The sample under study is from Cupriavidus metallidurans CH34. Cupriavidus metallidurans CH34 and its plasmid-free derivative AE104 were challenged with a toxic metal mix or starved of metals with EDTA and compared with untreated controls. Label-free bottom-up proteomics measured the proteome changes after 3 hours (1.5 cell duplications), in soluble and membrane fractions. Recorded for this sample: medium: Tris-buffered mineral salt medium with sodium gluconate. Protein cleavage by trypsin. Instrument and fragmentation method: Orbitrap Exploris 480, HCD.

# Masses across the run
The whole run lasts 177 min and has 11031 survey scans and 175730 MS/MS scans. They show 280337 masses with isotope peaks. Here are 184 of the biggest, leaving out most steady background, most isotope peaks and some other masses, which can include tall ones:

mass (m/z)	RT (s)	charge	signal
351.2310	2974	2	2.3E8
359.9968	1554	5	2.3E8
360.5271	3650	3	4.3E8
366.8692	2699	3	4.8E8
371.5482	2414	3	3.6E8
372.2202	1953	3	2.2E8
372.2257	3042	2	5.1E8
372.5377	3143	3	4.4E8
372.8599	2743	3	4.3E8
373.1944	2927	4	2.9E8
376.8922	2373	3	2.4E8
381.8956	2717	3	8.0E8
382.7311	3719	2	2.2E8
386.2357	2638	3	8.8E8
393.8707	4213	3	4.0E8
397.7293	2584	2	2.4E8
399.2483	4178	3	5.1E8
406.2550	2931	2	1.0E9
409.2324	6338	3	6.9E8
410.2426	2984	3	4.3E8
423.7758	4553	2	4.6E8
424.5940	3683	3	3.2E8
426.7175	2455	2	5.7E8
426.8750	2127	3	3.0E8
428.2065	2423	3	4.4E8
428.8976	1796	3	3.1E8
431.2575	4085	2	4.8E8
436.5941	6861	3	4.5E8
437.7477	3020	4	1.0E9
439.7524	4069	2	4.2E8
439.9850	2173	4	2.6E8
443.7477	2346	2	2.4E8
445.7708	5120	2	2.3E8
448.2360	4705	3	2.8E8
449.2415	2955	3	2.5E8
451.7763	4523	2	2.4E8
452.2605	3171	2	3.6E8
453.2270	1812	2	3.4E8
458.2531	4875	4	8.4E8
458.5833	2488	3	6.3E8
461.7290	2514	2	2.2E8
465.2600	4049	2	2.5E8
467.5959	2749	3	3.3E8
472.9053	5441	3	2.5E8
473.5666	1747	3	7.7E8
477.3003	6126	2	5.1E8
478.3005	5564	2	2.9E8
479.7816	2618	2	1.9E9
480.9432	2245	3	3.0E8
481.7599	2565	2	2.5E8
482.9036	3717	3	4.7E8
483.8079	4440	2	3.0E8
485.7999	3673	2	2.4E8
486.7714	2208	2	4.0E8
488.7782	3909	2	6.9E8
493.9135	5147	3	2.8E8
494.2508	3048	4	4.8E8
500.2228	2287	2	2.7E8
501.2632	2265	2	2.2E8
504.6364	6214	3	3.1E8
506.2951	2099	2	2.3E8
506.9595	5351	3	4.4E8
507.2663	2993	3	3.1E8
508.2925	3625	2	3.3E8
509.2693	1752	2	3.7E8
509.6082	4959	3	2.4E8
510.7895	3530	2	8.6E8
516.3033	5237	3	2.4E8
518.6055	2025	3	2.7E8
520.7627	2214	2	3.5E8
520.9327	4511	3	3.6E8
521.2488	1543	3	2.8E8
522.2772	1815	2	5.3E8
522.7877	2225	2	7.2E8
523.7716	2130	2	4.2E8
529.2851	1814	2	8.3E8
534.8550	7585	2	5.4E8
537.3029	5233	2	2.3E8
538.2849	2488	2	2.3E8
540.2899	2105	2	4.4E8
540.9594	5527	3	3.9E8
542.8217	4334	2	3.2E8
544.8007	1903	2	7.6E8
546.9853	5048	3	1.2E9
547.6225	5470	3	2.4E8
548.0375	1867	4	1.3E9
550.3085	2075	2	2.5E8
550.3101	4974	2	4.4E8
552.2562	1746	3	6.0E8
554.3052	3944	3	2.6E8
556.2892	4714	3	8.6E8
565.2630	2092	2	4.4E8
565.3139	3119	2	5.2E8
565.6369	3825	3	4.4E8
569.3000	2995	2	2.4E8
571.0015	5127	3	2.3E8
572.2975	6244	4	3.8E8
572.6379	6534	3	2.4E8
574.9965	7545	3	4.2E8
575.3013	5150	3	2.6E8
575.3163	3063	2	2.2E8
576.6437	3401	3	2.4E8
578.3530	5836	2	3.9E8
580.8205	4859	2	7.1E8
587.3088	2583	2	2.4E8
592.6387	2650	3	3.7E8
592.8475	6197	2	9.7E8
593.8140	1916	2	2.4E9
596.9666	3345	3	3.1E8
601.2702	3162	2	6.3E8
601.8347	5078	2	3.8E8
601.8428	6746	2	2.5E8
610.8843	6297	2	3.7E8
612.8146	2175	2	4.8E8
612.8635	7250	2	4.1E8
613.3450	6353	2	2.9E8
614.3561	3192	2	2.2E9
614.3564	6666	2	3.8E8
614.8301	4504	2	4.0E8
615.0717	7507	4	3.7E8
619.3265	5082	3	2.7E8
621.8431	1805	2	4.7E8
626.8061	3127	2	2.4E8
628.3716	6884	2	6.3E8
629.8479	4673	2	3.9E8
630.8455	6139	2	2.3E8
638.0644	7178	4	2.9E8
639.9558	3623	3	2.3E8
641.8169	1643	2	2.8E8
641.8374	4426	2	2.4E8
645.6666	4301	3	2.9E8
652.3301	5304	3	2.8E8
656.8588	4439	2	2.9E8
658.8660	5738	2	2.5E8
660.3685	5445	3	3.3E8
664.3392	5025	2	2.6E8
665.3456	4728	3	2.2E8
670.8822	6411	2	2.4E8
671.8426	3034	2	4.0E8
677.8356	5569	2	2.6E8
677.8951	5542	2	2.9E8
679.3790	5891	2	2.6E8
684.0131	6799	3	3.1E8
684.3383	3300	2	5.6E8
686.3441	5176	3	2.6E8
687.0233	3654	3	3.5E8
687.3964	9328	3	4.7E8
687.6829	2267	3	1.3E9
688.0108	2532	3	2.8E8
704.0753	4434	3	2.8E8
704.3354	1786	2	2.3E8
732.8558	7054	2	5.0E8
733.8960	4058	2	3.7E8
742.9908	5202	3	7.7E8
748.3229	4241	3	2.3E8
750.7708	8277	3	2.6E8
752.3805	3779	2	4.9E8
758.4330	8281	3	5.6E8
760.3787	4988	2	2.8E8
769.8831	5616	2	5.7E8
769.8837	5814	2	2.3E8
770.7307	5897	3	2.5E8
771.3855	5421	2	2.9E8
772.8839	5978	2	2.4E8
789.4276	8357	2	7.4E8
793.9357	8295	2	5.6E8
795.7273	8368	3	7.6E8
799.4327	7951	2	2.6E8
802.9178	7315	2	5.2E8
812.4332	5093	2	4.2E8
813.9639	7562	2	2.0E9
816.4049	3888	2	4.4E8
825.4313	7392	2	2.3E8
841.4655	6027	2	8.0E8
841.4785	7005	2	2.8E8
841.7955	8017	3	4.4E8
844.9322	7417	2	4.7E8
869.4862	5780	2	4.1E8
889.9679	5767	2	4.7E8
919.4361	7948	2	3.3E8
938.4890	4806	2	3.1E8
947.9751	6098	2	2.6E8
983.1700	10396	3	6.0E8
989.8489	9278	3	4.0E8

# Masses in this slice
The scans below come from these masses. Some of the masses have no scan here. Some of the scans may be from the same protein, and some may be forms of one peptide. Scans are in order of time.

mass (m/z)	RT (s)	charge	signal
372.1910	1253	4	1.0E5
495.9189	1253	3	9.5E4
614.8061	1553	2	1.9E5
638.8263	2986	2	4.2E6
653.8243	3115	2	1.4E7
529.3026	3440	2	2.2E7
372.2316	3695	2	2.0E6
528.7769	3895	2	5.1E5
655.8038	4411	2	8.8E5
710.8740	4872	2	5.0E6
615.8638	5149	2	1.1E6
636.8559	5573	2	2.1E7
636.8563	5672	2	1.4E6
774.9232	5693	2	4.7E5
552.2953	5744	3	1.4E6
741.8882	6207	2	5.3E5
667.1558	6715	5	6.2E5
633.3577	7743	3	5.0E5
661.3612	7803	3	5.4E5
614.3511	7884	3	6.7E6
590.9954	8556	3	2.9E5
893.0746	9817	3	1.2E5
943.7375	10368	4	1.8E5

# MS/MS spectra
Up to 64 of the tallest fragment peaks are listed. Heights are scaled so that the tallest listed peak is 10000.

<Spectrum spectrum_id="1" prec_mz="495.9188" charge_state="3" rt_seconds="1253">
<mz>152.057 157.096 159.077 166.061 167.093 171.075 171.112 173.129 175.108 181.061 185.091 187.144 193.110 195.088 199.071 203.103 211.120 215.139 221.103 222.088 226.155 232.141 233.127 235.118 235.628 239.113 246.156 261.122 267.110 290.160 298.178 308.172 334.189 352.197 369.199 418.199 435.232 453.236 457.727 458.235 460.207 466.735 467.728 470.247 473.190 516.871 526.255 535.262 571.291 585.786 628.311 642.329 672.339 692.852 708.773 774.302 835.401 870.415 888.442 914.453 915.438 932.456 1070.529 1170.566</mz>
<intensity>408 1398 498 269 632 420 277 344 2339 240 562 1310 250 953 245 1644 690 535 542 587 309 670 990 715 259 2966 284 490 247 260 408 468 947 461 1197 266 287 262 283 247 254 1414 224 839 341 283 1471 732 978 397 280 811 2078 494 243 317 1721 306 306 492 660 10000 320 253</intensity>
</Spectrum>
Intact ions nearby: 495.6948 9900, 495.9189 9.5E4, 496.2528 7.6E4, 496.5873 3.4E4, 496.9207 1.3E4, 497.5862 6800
Ranked matches:
- TTITHPYTTTHGR (confidence 0.99)
From: O-succinylhomoserine sulfhydrylase (metB, Q1LKJ0)
Ion assignments: 232.14 -> y2; 369.20 -> y3; 470.25 -> y4; 235.63 -> y4++; 571.29 -> y5; 672.34 -> y6; 835.40 -> y7; 932.46 -> y8; 466.74 -> y8++; 535.26 -> y9++; 1170.57 -> y10; 585.79 -> y10++; 642.33 -> y11++; 692.85 -> y12++; 203.10 -> b2; 458.24 -> b8++; 914.45 -> y8-H2O; 915.44 -> y8-NH3; 457.73 -> y8-H2O++; 526.26 -> y9-H2O++; 185.09 -> b2-H2O; 298.18 -> b3-H2O; 175.11 -> a2; 167.09 -> internal-HG-CO; 187.14 -> internal-TI-CO; 195.09 -> internal-HG; 211.12 -> internal-TH-CO; 215.14 -> internal-TI; 221.10 -> internal-TH-H2O; 233.13 -> internal-PY-CO; 235.12 -> internal-HP; 239.11 -> internal-TH; 261.12 -> internal-PY; 334.19 -> internal-ITH-H2O; 352.20 -> internal-ITH

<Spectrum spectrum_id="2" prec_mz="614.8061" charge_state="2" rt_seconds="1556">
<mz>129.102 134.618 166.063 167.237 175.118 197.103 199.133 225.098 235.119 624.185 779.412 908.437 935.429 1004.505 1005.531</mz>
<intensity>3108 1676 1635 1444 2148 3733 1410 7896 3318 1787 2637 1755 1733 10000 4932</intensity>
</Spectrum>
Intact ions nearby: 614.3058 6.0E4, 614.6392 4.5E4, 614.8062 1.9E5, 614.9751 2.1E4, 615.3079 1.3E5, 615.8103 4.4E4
Ranked matches:
- SHPQYEIAQR (confidence 0.75)
- anything else (confidence 0.25)
From: O-succinylhomoserine sulfhydrylase (metB, Q1LKJ0), if the peptide is right
Ion assignments: 175.12 -> y1; 779.41 -> y6; 1004.51 -> y8; 225.10 -> b2; 908.44 -> b8-H2O; 197.10 -> a2; 235.12 -> internal-HP

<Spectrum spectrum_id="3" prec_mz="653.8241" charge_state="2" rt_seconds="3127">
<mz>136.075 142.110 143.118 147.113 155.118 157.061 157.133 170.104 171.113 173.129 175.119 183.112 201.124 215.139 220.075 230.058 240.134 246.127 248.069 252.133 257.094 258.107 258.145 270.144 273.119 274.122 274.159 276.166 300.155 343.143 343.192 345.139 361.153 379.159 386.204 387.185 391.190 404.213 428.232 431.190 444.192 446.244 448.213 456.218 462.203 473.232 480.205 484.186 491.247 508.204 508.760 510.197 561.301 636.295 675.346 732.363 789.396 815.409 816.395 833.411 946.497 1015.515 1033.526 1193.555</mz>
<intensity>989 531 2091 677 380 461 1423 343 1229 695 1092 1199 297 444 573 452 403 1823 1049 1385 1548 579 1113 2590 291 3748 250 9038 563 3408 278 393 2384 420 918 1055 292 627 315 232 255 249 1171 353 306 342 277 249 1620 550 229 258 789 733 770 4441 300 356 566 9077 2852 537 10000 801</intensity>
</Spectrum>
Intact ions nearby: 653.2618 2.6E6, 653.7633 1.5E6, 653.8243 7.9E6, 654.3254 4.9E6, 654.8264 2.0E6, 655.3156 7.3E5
Ranked matches:
- LC[Carbamidomethyl]SITGNLGDTR (confidence 0.99)
From: O-succinylhomoserine sulfhydrylase (metB, Q1LKJ0)
Ion assignments: 175.12 -> y1; 276.17 -> y2; 391.19 -> y3; 448.21 -> y4; 561.30 -> y5; 675.35 -> y6; 732.36 -> y7; 833.41 -> y8; 946.50 -> y9; 1033.53 -> y10; 1193.56 -> y11; 274.12 -> b2; 361.15 -> b3; 431.19 -> y4-NH3; 815.41 -> y8-H2O; 816.40 -> y8-NH3; 1015.52 -> y10-H2O; 508.76 -> y10-NH3++; 343.14 -> b3-H2O; 246.13 -> a2; 143.12 -> internal-LG-CO; 171.11 -> internal-LG; 173.13 -> internal-SI-CO; 183.11 -> internal-SI-H2O; 201.12 -> internal-SI; 215.14 -> internal-IT; 220.08 -> internal-C[Carbamidomethyl]S-CO; 230.06 -> internal-C[Carbamidomethyl]S-H2O; 248.07 -> internal-C[Carbamidomethyl]S; 273.12 -> internal-TGN; 386.20 -> internal-ITGN; 387.19 -> internal-LGDT; 462.20 -> internal-C[Carbamidomethyl]SIT

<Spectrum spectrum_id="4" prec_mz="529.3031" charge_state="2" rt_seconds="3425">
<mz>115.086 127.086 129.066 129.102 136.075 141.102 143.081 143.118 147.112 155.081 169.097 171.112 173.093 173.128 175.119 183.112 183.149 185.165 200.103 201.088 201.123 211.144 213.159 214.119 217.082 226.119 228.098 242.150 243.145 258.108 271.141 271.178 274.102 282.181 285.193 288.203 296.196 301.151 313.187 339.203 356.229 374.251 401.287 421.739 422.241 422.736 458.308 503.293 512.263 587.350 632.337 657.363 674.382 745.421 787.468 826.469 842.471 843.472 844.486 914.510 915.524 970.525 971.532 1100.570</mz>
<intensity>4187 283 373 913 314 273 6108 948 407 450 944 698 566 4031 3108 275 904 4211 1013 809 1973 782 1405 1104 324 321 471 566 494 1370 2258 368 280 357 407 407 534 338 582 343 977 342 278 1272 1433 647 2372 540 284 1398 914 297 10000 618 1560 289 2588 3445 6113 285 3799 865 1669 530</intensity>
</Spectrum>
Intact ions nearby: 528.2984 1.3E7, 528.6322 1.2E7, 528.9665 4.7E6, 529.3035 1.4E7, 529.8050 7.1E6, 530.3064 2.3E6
Ranked matches:
- AAAGISEGLIR (confidence 0.99)
From: O-succinylhomoserine sulfhydrylase (metB, Q1LKJ0)
Ion assignments: 175.12 -> y1; 288.20 -> y2; 401.29 -> y3; 458.31 -> y4; 587.35 -> y5; 674.38 -> y6; 787.47 -> y7; 844.49 -> y8; 915.52 -> y9; 143.08 -> b2; 214.12 -> b3; 271.14 -> b4; 271.18 -> y2-NH3; 115.09 -> a2; 243.15 -> a4; 129.07 -> internal-AG; 143.12 -> internal-GI-CO; 171.11 -> internal-GI; 173.13 -> internal-IS-CO; 183.11 -> internal-IS-H2O; 200.10 -> internal-AAG; 201.12 -> internal-IS; 217.08 -> internal-SE; 242.15 -> internal-AGI; 274.10 -> internal-SEG; 313.19 -> internal-AAGI

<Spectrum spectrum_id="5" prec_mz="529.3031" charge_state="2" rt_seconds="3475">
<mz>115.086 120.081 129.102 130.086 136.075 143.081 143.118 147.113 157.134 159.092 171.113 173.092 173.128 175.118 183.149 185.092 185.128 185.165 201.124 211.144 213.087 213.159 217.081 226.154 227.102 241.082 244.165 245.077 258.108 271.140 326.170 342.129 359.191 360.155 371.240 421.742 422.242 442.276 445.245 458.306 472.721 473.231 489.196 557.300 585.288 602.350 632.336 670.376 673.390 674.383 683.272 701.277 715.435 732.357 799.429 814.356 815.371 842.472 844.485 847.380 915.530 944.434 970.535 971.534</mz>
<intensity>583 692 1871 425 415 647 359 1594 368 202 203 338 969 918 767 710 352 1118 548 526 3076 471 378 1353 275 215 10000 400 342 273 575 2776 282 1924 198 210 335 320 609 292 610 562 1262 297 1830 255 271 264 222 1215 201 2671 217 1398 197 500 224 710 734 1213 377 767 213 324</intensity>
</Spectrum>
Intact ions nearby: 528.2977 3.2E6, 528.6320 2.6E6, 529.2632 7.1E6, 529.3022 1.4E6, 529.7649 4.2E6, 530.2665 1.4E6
The same precursor as scan 4. The peaks in common include that scan's b2, b4, y1, y4, y6, y8 and y9.
Ranked matches:
- AAAGISEGLIR (confidence 0.90)
From: O-succinylhomoserine sulfhydrylase (metB, Q1LKJ0)
Ion assignments: 175.12 -> y1; 458.31 -> y4; 674.38 -> y6; 844.49 -> y8; 915.53 -> y9; 143.08 -> b2; 271.14 -> b4; 115.09 -> a2
Further peaks fit a co-eluting peptide: IPDFPEDPK, 2+, precursor 529.26. Ions: 147.11 -> y1; 211.14 -> b2; 244.17 -> y2; 326.17 -> b3; 359.19 -> y3; 585.29 -> y5; 732.36 -> y6; 814.36 -> b7; 847.38 -> y7; 944.43 -> y8

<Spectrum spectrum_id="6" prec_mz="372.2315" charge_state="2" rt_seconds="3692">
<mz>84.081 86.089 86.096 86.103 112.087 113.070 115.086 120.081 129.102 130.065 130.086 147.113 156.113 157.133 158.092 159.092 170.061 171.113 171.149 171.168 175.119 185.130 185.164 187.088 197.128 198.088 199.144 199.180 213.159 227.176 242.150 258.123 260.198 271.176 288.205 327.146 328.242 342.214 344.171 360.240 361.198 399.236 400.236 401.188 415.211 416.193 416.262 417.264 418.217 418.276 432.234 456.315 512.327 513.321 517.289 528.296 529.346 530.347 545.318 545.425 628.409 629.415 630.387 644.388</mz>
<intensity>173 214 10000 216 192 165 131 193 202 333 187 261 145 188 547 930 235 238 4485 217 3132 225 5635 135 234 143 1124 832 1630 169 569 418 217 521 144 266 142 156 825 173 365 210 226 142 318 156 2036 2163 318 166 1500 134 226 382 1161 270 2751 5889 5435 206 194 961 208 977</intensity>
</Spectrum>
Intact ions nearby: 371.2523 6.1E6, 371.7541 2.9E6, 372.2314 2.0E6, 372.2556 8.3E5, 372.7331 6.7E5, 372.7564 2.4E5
Ranked matches: unassigned

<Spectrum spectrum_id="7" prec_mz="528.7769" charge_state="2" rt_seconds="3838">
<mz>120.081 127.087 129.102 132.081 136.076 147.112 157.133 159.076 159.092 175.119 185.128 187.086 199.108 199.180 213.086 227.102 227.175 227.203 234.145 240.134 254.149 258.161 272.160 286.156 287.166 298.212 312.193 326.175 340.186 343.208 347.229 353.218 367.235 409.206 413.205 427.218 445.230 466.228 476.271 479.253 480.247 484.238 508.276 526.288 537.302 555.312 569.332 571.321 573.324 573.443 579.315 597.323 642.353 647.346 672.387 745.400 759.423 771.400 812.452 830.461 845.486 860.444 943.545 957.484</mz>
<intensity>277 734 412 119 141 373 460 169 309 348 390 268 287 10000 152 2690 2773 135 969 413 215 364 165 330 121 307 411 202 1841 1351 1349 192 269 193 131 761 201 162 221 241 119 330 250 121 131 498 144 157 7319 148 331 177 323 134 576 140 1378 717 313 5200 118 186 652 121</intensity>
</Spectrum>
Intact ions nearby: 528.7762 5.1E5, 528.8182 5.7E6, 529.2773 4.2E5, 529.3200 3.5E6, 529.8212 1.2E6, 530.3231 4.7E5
Ranked matches:
- VWEALDPAR (confidence 0.85)
- anything else (confidence 0.15)
From: Ubiquinone biosynthesis hydroxylase, UbiH/UbiF/VisC/COQ6 family (Rmet_3191, Q1LIG3)
Ion assignments: 175.12 -> y1; 343.21 -> y3; 571.32 -> y5; 642.35 -> y6; 771.40 -> y7; 957.48 -> y8; 286.16 -> b2; 258.16 -> a2; 159.09 -> imm(W)
Further peaks fit a co-eluting peptide: IIASVPEISK, 2+, precursor 528.82. Ions: 147.11 -> y1; 227.18 -> b2; 234.15 -> y2; 298.21 -> b3; 347.23 -> y3; 476.27 -> y4; 573.32 -> y5; 759.42 -> y7; 830.46 -> y8; 943.55 -> y9

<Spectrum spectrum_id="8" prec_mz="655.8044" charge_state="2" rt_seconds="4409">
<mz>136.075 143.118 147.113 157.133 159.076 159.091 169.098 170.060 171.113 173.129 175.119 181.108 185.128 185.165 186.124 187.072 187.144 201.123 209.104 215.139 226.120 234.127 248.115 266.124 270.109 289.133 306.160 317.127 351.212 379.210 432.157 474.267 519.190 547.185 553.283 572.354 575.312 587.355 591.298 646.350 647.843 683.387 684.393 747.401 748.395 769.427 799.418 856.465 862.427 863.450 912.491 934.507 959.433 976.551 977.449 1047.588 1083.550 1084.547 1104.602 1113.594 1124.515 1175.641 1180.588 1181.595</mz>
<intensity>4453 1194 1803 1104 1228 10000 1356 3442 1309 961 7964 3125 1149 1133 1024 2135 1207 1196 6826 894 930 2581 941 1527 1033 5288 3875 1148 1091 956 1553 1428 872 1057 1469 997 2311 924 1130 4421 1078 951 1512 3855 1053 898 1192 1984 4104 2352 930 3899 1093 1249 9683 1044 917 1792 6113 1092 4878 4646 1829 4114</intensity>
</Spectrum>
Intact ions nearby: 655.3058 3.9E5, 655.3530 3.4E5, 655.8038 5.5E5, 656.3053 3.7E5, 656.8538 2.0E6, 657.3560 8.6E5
Ranked matches:
- WFDDTATGLER (confidence 0.99)
From: Ubiquinone biosynthesis hydroxylase, UbiH/UbiF/VisC/COQ6 family (Rmet_3191, Q1LIG3)
Ion assignments: 175.12 -> y1; 474.27 -> y4; 575.31 -> y5; 646.35 -> y6; 747.40 -> y7; 862.43 -> y8; 977.45 -> y9; 1124.52 -> y10; 959.43 -> y9-H2O; 306.16 -> a2; 159.09 -> imm(W)

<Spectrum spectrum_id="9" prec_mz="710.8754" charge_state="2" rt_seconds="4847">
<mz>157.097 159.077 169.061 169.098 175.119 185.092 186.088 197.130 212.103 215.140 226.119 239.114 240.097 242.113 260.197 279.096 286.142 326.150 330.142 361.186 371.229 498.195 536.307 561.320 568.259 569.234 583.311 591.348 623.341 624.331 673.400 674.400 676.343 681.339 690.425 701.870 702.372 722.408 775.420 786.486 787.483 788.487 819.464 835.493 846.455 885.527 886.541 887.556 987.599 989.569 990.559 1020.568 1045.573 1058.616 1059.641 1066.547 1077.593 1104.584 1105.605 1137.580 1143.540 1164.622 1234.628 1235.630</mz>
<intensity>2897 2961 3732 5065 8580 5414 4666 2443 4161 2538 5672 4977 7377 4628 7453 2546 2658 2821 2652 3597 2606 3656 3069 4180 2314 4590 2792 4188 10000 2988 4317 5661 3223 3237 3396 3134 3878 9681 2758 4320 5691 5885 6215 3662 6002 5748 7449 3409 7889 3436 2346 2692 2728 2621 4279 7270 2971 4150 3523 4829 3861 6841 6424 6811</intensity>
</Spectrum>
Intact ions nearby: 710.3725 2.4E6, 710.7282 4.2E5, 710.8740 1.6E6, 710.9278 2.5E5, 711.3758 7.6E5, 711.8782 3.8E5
Ranked matches:
- QQSGGGAIVSFELK (confidence 0.99)
From: O-succinylhomoserine sulfhydrylase (metB, Q1LKJ0)
Ion assignments: 260.20 -> y2; 536.31 -> y4; 623.34 -> y5; 722.41 -> y6; 835.49 -> y7; 1020.57 -> y10; 1077.59 -> y11; 1164.62 -> y12; 371.23 -> y3-H2O; 239.11 -> b2-H2O; 240.10 -> b2-NH3; 498.20 -> b6-NH3; 569.23 -> b7-NH3; 1143.54 -> b12-H2O; 701.87 -> prec-H2O++; 330.14 -> internal-QSGG; 702.37 -> prec-H2O++ isotope
Further peaks fit a co-eluting peptide: GQPAGYAVDLC[Carbamidomethyl]LR, 2+, precursor 710.36. Ions: 175.12 -> y1; 186.09 -> b2; 561.32 -> y4; 676.34 -> y5; 846.46 -> y7; 1234.63 -> y11

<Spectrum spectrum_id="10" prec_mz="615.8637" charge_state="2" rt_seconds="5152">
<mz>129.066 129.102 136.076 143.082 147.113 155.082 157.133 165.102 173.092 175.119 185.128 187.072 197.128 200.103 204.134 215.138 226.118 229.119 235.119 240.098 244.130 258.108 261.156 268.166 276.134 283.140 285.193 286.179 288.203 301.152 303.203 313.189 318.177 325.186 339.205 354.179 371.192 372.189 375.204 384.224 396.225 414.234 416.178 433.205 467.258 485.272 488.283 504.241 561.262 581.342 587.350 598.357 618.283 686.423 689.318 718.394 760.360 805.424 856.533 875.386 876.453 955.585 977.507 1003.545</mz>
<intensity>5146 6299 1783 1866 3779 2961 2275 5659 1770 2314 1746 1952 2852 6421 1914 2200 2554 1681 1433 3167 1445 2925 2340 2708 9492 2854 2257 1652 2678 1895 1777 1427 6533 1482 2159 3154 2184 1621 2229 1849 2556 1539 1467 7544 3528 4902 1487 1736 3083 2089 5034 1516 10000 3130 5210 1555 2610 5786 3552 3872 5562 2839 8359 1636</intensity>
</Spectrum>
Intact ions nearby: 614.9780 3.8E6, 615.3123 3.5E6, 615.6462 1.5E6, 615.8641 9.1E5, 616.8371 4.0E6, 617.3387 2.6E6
Ranked matches:
- FQVAVVGGGIVGK (confidence 0.99)
From: Ubiquinone biosynthesis hydroxylase, UbiH/UbiF/VisC/COQ6 family (Rmet_3191, Q1LIG3)
Ion assignments: 147.11 -> y1; 204.13 -> y2; 303.20 -> y3; 587.35 -> y7; 686.42 -> y8; 856.53 -> y10; 955.59 -> y11; 276.13 -> b2; 375.20 -> b3; 129.10 -> y1-H2O; 285.19 -> y3-H2O; 286.18 -> y3-NH3
Further peaks fit a co-eluting peptide: AAITASMVAELR, 2+, precursor 616.84. Ions: 143.08 -> b2; 175.12 -> y1; 288.20 -> y2; 488.28 -> y4; 718.39 -> y6; 805.42 -> y7; 977.51 -> y9

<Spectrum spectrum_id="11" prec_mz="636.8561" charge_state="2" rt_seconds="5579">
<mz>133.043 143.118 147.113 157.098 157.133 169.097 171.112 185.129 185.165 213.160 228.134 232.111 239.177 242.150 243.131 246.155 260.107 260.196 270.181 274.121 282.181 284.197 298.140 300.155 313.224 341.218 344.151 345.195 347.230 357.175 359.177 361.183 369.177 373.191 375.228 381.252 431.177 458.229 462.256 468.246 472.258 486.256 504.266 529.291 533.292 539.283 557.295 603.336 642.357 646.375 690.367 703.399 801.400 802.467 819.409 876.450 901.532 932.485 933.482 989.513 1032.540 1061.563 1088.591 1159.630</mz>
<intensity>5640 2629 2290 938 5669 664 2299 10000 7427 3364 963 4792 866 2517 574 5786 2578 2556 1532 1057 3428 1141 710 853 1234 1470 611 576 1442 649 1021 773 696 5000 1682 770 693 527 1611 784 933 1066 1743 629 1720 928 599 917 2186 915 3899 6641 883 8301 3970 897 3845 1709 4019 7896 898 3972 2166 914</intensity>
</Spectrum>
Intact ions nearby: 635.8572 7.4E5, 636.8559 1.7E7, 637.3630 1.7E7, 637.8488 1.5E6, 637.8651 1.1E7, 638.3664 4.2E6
Ranked matches:
- LAVGLESVEDLK (confidence 0.99)
From: O-succinylhomoserine sulfhydrylase (metB, Q1LKJ0)
Ion assignments: 147.11 -> y1; 260.20 -> y2; 375.23 -> y3; 504.27 -> y4; 603.34 -> y5; 690.37 -> y6; 819.41 -> y7; 932.49 -> y8; 989.51 -> y9; 1088.59 -> y10; 1159.63 -> y11; 185.13 -> b2; 284.20 -> b3; 341.22 -> b4; 486.26 -> y4-H2O; 801.40 -> y7-H2O; 157.13 -> a2; 313.22 -> a4; 228.13 -> internal-AVG; 270.18 -> internal-VGL; 300.16 -> internal-GLE; 431.18 -> internal-SVED

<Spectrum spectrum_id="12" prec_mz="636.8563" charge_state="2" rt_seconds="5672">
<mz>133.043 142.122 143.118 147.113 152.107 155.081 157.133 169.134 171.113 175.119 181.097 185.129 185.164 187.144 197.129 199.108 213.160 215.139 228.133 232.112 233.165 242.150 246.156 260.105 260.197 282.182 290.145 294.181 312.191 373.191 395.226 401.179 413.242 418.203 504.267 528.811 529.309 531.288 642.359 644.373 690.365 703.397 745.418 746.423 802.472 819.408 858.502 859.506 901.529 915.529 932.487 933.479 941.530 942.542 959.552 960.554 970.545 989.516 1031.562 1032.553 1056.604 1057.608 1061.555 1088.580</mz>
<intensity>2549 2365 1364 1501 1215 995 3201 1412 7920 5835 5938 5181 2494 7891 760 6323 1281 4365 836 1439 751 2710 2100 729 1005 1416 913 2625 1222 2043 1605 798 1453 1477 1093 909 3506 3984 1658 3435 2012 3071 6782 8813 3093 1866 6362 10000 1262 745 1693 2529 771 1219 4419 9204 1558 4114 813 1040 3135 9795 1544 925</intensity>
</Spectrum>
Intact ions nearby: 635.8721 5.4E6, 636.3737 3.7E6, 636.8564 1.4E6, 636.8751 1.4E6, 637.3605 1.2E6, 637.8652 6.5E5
The same precursor as scan 11, but 2 min later. Shared peaks include that scan's y1, y2, y4, y6, y7, y8, y9 and y10.
Ranked matches:
- LAVGLESVEDLK (confidence 0.90)
From: O-succinylhomoserine sulfhydrylase (metB, Q1LKJ0)
Ion assignments: 147.11 -> y1; 260.20 -> y2; 504.27 -> y4; 690.37 -> y6; 819.41 -> y7; 932.49 -> y8; 989.52 -> y9; 1088.58 -> y10; 185.13 -> b2; 157.13 -> a2
Further peaks fit a co-eluting peptide: LTPTLTLLQDR, 2+, precursor 635.87. Ions: 175.12 -> y1; 215.14 -> b2; 290.15 -> y2; 312.19 -> b3; 413.24 -> b4; 418.20 -> y3; 531.29 -> y4; 644.37 -> y5; 745.42 -> y6; 858.50 -> y7; 959.55 -> y8; 1056.60 -> y9

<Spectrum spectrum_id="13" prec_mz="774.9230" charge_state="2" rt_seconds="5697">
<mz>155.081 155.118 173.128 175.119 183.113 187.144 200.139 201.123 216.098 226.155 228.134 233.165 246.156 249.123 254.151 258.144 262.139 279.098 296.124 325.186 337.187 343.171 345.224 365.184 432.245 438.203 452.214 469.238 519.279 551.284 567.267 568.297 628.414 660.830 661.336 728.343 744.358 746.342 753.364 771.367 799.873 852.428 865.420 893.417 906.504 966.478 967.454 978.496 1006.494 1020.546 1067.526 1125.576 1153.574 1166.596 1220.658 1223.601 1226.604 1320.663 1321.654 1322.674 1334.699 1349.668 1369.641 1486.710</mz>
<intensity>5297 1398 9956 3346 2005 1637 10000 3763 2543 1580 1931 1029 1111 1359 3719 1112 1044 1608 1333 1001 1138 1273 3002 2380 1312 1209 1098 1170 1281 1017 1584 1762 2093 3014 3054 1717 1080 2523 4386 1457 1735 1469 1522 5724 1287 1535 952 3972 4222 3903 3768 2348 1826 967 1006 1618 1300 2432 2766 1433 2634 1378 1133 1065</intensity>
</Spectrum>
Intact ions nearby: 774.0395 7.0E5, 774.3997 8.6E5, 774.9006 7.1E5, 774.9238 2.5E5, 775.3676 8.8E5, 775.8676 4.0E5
Ranked matches:
- LTGGSINYDGLLVAR (confidence 0.99)
From: P-type Cu(+) transporter (cupA, Q1LHI0)
Ion assignments: 175.12 -> y1; 246.16 -> y2; 345.22 -> y3; 628.41 -> y6; 906.50 -> y8; 1020.55 -> y9; 1220.66 -> y11; 1334.70 -> y13; 254.15 -> b3-H2O; 187.14 -> a2
Further peaks fit a co-eluting peptide: NLPGVTNVSVAMSMK, 2+, precursor 774.40. Ions: 228.13 -> b2; 325.19 -> b3; 365.18 -> y3; 753.36 -> y7; 852.43 -> y8; 966.48 -> y9; 1067.53 -> y10; 1166.60 -> y11; 1320.66 -> y13

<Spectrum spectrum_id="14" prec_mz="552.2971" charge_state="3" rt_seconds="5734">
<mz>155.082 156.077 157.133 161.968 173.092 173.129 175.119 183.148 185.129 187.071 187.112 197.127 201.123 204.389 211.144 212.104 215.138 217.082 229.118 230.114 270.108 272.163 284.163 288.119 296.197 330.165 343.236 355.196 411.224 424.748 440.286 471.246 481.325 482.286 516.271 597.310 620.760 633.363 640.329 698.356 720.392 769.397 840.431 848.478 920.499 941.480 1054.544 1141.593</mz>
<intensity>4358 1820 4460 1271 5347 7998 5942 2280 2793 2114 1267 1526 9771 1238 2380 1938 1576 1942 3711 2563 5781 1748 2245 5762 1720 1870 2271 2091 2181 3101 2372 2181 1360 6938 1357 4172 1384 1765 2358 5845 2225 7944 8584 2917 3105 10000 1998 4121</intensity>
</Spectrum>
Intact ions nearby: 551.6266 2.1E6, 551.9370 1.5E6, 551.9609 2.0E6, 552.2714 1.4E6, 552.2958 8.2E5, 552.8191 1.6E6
Ranked matches:
- ATDLLSLTAATDGLHR (confidence 0.99)
From: Ubiquinone biosynthesis hydroxylase, UbiH/UbiF/VisC/COQ6 family (Rmet_3191, Q1LIG3)
Ion assignments: 175.12 -> y1; 482.29 -> y4; 597.31 -> y5; 698.36 -> y6; 769.40 -> y7; 840.43 -> y8; 941.48 -> y9; 471.25 -> y9++; 1141.59 -> y11; 173.09 -> b2; 288.12 -> b3; 155.08 -> b2-H2O; 270.11 -> b3-H2O; 173.13 -> internal-LS-CO; 197.13 -> internal-LT-H2O; 201.12 -> internal-LS; 215.14 -> internal-LT; 217.08 -> internal-TD; 229.12 -> internal-DL; 330.17 -> internal-TDL

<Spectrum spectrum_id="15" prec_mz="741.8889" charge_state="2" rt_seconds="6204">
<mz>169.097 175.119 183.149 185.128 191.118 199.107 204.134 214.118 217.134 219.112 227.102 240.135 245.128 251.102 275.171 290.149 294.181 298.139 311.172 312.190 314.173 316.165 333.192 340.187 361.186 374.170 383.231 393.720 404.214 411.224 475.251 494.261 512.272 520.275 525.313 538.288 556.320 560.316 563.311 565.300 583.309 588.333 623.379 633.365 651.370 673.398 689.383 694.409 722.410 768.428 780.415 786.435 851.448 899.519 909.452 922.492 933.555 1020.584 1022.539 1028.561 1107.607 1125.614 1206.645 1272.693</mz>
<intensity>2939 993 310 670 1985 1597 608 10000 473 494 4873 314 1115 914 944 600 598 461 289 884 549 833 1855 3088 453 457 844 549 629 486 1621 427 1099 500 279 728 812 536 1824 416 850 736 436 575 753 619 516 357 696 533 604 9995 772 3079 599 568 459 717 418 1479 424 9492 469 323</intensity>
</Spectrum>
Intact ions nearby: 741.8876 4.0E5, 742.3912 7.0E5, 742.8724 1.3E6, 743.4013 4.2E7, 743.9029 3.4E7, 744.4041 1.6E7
Ranked matches:
- IAEFLESHPAVNR (confidence 0.80)
- anything else (confidence 0.20)
From: O-succinylhomoserine sulfhydrylase (metB, Q1LKJ0), if the peptide is right
Ion assignments: 175.12 -> y1; 556.32 -> y5; 780.42 -> y7; 909.45 -> y8; 1022.54 -> y9; 185.13 -> b2; 314.17 -> b3

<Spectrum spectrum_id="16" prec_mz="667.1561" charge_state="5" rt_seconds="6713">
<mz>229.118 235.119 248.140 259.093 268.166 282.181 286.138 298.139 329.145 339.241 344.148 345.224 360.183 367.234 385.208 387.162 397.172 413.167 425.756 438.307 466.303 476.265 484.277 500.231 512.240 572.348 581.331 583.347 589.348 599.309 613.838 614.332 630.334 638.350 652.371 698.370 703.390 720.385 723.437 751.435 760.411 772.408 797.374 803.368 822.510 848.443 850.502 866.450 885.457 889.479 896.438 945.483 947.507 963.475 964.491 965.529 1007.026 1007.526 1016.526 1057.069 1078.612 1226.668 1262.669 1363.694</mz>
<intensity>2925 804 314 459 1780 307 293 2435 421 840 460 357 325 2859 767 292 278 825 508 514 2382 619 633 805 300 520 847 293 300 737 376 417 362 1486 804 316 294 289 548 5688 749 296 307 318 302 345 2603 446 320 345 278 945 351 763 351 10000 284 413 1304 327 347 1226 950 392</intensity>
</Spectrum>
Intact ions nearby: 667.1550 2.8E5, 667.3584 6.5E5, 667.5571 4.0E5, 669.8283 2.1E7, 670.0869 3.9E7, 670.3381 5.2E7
Ranked matches:
- AEQFVQPHVALVGDAAHVVHPLAGQGMNLGLR (confidence 0.90)
From: Ubiquinone biosynthesis hydroxylase, UbiH/UbiF/VisC/COQ6 family (Rmet_3191, Q1LIG3)
Ion assignments: 345.22 -> y3; 572.35 -> y5; 703.39 -> y6; 760.41 -> y7; 945.48 -> y9; 1016.53 -> y10; 1226.67 -> y12; 613.84 -> y12++; 614.33 -> y18+++; 1007.03 -> y20++; 329.15 -> b3; 1007.53 -> y20++ isotope

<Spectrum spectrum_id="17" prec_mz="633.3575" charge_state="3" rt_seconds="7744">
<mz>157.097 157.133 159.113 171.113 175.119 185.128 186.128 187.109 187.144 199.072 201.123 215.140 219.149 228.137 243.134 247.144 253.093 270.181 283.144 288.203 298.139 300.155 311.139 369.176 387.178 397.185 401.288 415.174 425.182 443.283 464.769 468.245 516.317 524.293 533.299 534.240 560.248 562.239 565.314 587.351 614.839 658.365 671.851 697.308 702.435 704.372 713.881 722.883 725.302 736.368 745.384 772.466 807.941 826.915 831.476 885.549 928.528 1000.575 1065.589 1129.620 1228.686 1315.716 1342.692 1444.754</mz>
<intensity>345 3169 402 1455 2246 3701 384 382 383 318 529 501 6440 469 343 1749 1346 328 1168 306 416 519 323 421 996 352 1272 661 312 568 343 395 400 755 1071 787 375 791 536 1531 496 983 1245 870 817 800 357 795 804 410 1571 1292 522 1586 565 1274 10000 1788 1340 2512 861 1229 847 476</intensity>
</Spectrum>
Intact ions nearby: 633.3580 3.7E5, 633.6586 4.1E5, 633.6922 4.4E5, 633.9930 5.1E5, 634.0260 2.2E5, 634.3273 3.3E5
Relative to scan 12, the neutral mass is about 625.35 Da heavier. The peaks in common include that scan's b2. Shifted by that mass: scan 12's y1 to 772.47 (y6 here), y2 to 885.55 (y7 here), y4 to 1129.62 (y9 here), y6 to 1315.72 (y11 here), y7 to 1444.75 (y12 here).
Ranked matches:
- LAVGLESVEDLK[Carbamidomethyl]ADLLR (confidence 0.90)
From: O-succinylhomoserine sulfhydrylase (metB, Q1LKJ0)
Ion assignments: 175.12 -> y1; 288.20 -> y2; 401.29 -> y3; 516.32 -> y4; 587.35 -> y5; 772.47 -> y6; 885.55 -> y7; 443.28 -> y7++; 1000.58 -> y8; 1129.62 -> y9; 565.31 -> y9++; 1228.69 -> y10; 614.84 -> y10++; 1315.72 -> y11; 658.37 -> y11++; 1444.75 -> y12; 722.88 -> y12++; 807.94 -> y14++; 185.13 -> b2; 713.88 -> y12-H2O++; 157.13 -> a2; 270.18 -> internal-VGL; 300.16 -> internal-GLE

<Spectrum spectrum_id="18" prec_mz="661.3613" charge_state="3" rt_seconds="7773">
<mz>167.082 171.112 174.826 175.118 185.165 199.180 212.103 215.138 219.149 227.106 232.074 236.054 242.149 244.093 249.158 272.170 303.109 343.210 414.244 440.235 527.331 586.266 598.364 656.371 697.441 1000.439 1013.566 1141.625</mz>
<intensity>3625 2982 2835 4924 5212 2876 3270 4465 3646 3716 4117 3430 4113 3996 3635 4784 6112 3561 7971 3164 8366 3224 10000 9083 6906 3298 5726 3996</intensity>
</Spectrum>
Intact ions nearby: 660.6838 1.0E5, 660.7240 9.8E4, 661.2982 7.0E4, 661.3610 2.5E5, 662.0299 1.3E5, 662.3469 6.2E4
Ranked matches:
- AC[Carbamidomethyl]ALLLAQQGMQVALAAPR (confidence 0.99)
From: Ubiquinone biosynthesis hydroxylase, UbiH/UbiF/VisC/COQ6 family (Rmet_3191, Q1LIG3)
Ion assignments: 175.12 -> y1; 272.17 -> y2; 343.21 -> y3; 414.24 -> y4; 527.33 -> y5; 598.36 -> y6; 697.44 -> y7; 1013.57 -> y10; 1141.63 -> y11; 232.07 -> b2; 303.11 -> b3; 171.11 -> internal-VA

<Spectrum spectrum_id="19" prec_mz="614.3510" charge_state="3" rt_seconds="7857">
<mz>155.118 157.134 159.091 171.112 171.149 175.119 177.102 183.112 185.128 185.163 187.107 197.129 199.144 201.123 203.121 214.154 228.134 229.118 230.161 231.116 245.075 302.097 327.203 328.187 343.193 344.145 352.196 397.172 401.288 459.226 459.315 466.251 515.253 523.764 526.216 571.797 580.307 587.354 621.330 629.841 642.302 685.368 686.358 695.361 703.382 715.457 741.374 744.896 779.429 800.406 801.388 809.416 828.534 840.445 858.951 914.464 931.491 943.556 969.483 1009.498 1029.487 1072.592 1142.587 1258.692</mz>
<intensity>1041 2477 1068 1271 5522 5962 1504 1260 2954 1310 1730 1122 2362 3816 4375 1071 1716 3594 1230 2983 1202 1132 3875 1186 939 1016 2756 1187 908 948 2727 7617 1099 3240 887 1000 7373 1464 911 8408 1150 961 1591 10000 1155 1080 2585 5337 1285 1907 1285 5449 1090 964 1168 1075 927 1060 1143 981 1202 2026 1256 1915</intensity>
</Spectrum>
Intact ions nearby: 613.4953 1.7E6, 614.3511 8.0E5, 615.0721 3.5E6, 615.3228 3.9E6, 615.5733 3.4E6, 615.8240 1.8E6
Relative to scan 17, this peptide measures about 57.02 Da lighter. Shared peaks include scan 17's b2, y1, y3 and y5. Shifted by that mass: that scan's y6 to 715.46, y7 to 828.53, y8 to 943.56, y9 to 1072.59, y11 to 1258.69.
Ranked matches:
- LAVGLESVEDLKADLLR (confidence 0.99)
From: O-succinylhomoserine sulfhydrylase (metB, Q1LKJ0)
Ion assignments: 175.12 -> y1; 401.29 -> y3; 587.35 -> y5; 715.46 -> y6; 828.53 -> y7; 943.56 -> y8; 1072.59 -> y9; 1258.69 -> y11; 629.84 -> y11++; 779.43 -> y14++; 185.13 -> b2; 621.33 -> y11-NH3++; 685.37 -> y12-H2O++; 157.13 -> a2; 228.13 -> internal-AVG; 344.15 -> internal-VED

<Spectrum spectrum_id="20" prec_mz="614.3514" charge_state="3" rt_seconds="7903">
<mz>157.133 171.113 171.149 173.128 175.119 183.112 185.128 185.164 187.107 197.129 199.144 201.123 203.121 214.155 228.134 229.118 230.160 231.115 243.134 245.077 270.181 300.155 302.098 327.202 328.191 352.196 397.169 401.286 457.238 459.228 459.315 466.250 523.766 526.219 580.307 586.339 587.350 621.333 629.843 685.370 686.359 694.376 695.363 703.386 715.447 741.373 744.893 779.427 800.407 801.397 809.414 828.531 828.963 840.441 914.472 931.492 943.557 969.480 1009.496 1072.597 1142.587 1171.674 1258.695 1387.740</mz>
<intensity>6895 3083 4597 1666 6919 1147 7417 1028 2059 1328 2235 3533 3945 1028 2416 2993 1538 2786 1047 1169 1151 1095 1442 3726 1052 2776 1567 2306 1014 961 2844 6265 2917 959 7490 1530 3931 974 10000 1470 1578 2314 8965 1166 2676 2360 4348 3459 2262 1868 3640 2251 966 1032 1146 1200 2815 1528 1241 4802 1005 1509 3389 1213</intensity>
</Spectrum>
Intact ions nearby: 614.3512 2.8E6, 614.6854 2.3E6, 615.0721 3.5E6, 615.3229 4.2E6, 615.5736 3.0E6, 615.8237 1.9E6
Same precursor as scan 19. The peaks in common include scan 19's y3, y5, y6, y7, y8, y9, y11 and y14++.
Ranked matches:
- LAVGLESVEDLKADLLR (confidence 0.99)
From: O-succinylhomoserine sulfhydrylase (metB, Q1LKJ0)
Ion assignments: 175.12 -> y1; 401.29 -> y3; 587.35 -> y5; 715.45 -> y6; 828.53 -> y7; 943.56 -> y8; 1072.60 -> y9; 1171.67 -> y10; 586.34 -> y10++; 1258.70 -> y11; 1387.74 -> y12; 694.38 -> y12++; 779.43 -> y14++; 828.96 -> y15++; 185.13 -> b2; 621.33 -> y11-NH3++; 685.37 -> y12-H2O++; 157.13 -> a2; 228.13 -> internal-AVG; 270.18 -> internal-VGL; 300.16 -> internal-GLE

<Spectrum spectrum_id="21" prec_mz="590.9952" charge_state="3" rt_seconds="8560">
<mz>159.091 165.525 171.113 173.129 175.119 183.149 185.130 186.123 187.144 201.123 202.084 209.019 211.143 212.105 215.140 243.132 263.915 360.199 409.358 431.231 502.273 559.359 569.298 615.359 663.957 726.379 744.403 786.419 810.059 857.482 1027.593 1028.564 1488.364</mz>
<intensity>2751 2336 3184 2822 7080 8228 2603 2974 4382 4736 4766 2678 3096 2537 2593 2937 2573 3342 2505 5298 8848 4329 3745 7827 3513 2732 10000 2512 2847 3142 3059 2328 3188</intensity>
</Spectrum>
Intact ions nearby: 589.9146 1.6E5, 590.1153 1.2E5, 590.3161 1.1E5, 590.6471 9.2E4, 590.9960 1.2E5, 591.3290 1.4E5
Ranked matches:
- NSAVASTIGLLELAAQGR (confidence 0.99)
From: Glutamate and aspartate transporter subunit membrane component of ABC superfamily (gltJ, Q1LRE0)
Ion assignments: 175.12 -> y1; 360.20 -> y3; 431.23 -> y4; 502.27 -> y5; 615.36 -> y6; 857.48 -> y8; 202.08 -> b2; 744.40 -> b8; 1027.59 -> b11; 726.38 -> b8-H2O; 171.11 -> internal-AV; 185.13 -> internal-LA; 187.14 -> internal-TI-CO; 215.14 -> internal-TI; 243.13 -> internal-LE

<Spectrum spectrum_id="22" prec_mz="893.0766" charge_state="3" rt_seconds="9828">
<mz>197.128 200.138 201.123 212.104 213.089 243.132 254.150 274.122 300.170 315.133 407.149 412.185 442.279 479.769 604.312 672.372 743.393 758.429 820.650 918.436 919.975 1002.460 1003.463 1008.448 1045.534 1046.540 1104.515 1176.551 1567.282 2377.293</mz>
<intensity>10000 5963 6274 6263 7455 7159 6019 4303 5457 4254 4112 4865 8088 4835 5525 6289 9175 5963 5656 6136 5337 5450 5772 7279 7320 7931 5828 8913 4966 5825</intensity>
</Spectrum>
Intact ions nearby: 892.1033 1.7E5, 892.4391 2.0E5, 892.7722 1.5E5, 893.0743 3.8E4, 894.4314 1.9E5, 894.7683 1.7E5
Ranked matches: unknown

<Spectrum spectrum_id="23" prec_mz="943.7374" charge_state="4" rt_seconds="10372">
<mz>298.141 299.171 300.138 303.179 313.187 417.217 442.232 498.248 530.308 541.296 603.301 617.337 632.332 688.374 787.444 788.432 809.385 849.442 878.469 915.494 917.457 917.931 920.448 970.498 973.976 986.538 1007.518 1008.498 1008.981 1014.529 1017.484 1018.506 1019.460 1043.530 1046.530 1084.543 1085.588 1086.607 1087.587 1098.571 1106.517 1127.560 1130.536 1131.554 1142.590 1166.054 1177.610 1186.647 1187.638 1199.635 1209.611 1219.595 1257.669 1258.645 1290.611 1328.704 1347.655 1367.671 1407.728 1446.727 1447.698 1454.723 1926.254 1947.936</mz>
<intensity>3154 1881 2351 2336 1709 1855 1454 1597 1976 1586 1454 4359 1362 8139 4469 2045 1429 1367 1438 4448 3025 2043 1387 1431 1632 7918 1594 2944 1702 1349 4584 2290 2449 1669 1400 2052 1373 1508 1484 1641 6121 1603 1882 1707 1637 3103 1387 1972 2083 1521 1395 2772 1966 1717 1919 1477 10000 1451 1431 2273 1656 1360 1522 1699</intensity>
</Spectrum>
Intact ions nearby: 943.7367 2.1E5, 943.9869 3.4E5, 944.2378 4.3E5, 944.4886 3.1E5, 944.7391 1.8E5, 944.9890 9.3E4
Ranked matches:
- VSMVWSADEAHAHDLLALSPEALAATVAQVASGAVGAR (confidence 0.90)
From: Ubiquinone biosynthesis hydroxylase, UbiH/UbiF/VisC/COQ6 family (Rmet_3191, Q1LIG3)
Ion assignments: 303.18 -> y3; 530.31 -> y6; 617.34 -> y7; 688.37 -> y8; 787.44 -> y9; 915.49 -> y10; 986.54 -> y11; 1085.59 -> y12; 1186.65 -> y13; 1257.67 -> y14; 1328.70 -> y15; 417.22 -> b4; 603.30 -> b5; 973.98 -> b18++; 1017.48 -> b19++; 1130.54 -> b21++; 1166.05 -> b22++; 300.14 -> b3-H2O; 1008.50 -> b19-H2O++; 298.14 -> internal-PEA; 299.17 -> internal-VAQ

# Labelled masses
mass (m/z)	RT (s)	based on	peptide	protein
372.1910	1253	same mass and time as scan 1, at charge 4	TTITHPYTTTHGR	metB
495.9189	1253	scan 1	TTITHPYTTTHGR	metB
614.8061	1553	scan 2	SHPQYEIAQR (uncertain)	metB, if the peptide is right
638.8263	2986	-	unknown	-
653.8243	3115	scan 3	LC[Carbamidomethyl]SITGNLGDTR	metB
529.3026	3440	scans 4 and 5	AAAGISEGLIR	metB
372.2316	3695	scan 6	unknown	-
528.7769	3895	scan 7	VWEALDPAR	Ubiquinone biosynthesis hydroxylase, UbiH/UbiF/VisC/COQ6 family (Q1LIG3)
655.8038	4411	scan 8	WFDDTATGLER	Ubiquinone biosynthesis hydroxylase, UbiH/UbiF/VisC/COQ6 family (Q1LIG3)
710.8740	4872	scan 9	QQSGGGAIVSFELK	metB
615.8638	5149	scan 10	FQVAVVGGGIVGK	Ubiquinone biosynthesis hydroxylase, UbiH/UbiF/VisC/COQ6 family (Q1LIG3)
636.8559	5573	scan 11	LAVGLESVEDLK	metB
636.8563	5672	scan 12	LAVGLESVEDLK	metB
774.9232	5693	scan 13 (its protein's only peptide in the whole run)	LTGGSINYDGLLVAR	cupA (rests on one peptide)
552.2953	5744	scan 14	ATDLLSLTAATDGLHR	Ubiquinone biosynthesis hydroxylase, UbiH/UbiF/VisC/COQ6 family (Q1LIG3)
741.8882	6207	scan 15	IAEFLESHPAVNR (uncertain)	metB, if the peptide is right
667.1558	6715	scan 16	AEQFVQPHVALVGDAAHVVHPLAGQGMNLGLR	Ubiquinone biosynthesis hydroxylase, UbiH/UbiF/VisC/COQ6 family (Q1LIG3)
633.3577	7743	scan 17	LAVGLESVEDLK[Carbamidomethyl]ADLLR	metB
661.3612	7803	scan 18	AC[Carbamidomethyl]ALLLAQQGMQVALAAPR	Ubiquinone biosynthesis hydroxylase, UbiH/UbiF/VisC/COQ6 family (Q1LIG3)
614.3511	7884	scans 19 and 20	LAVGLESVEDLKADLLR	metB
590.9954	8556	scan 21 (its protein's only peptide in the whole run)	NSAVASTIGLLELAAQGR	gltJ (rests on one peptide)
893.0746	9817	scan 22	unknown	-
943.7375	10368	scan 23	VSMVWSADEAHAHDLLALSPEALAATVAQVASGAVGAR	Ubiquinone biosynthesis hydroxylase, UbiH/UbiF/VisC/COQ6 family (Q1LIG3)

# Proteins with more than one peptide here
- Scans 1, 3, 4, 5, 9, 11, 12, 17, 19 and 20: 6 peptides of O-succinylhomoserine sulfhydrylase (metB, Q1LKJ0). These scans cover residues 307-320, 340-364 and 371-398 of its 402 residues. Scans 2 and 15 may belong here too.
- Scans 7, 8, 10, 14, 16, 18 and 23: 7 peptides of Ubiquinone biosynthesis hydroxylase, UbiH/UbiF/VisC/COQ6 family (Rmet_3191, Q1LIG3). These scans cover residues 63-94, 127-135, 198-208, 303-340, 360-391 and 423-438 of its 474 residues.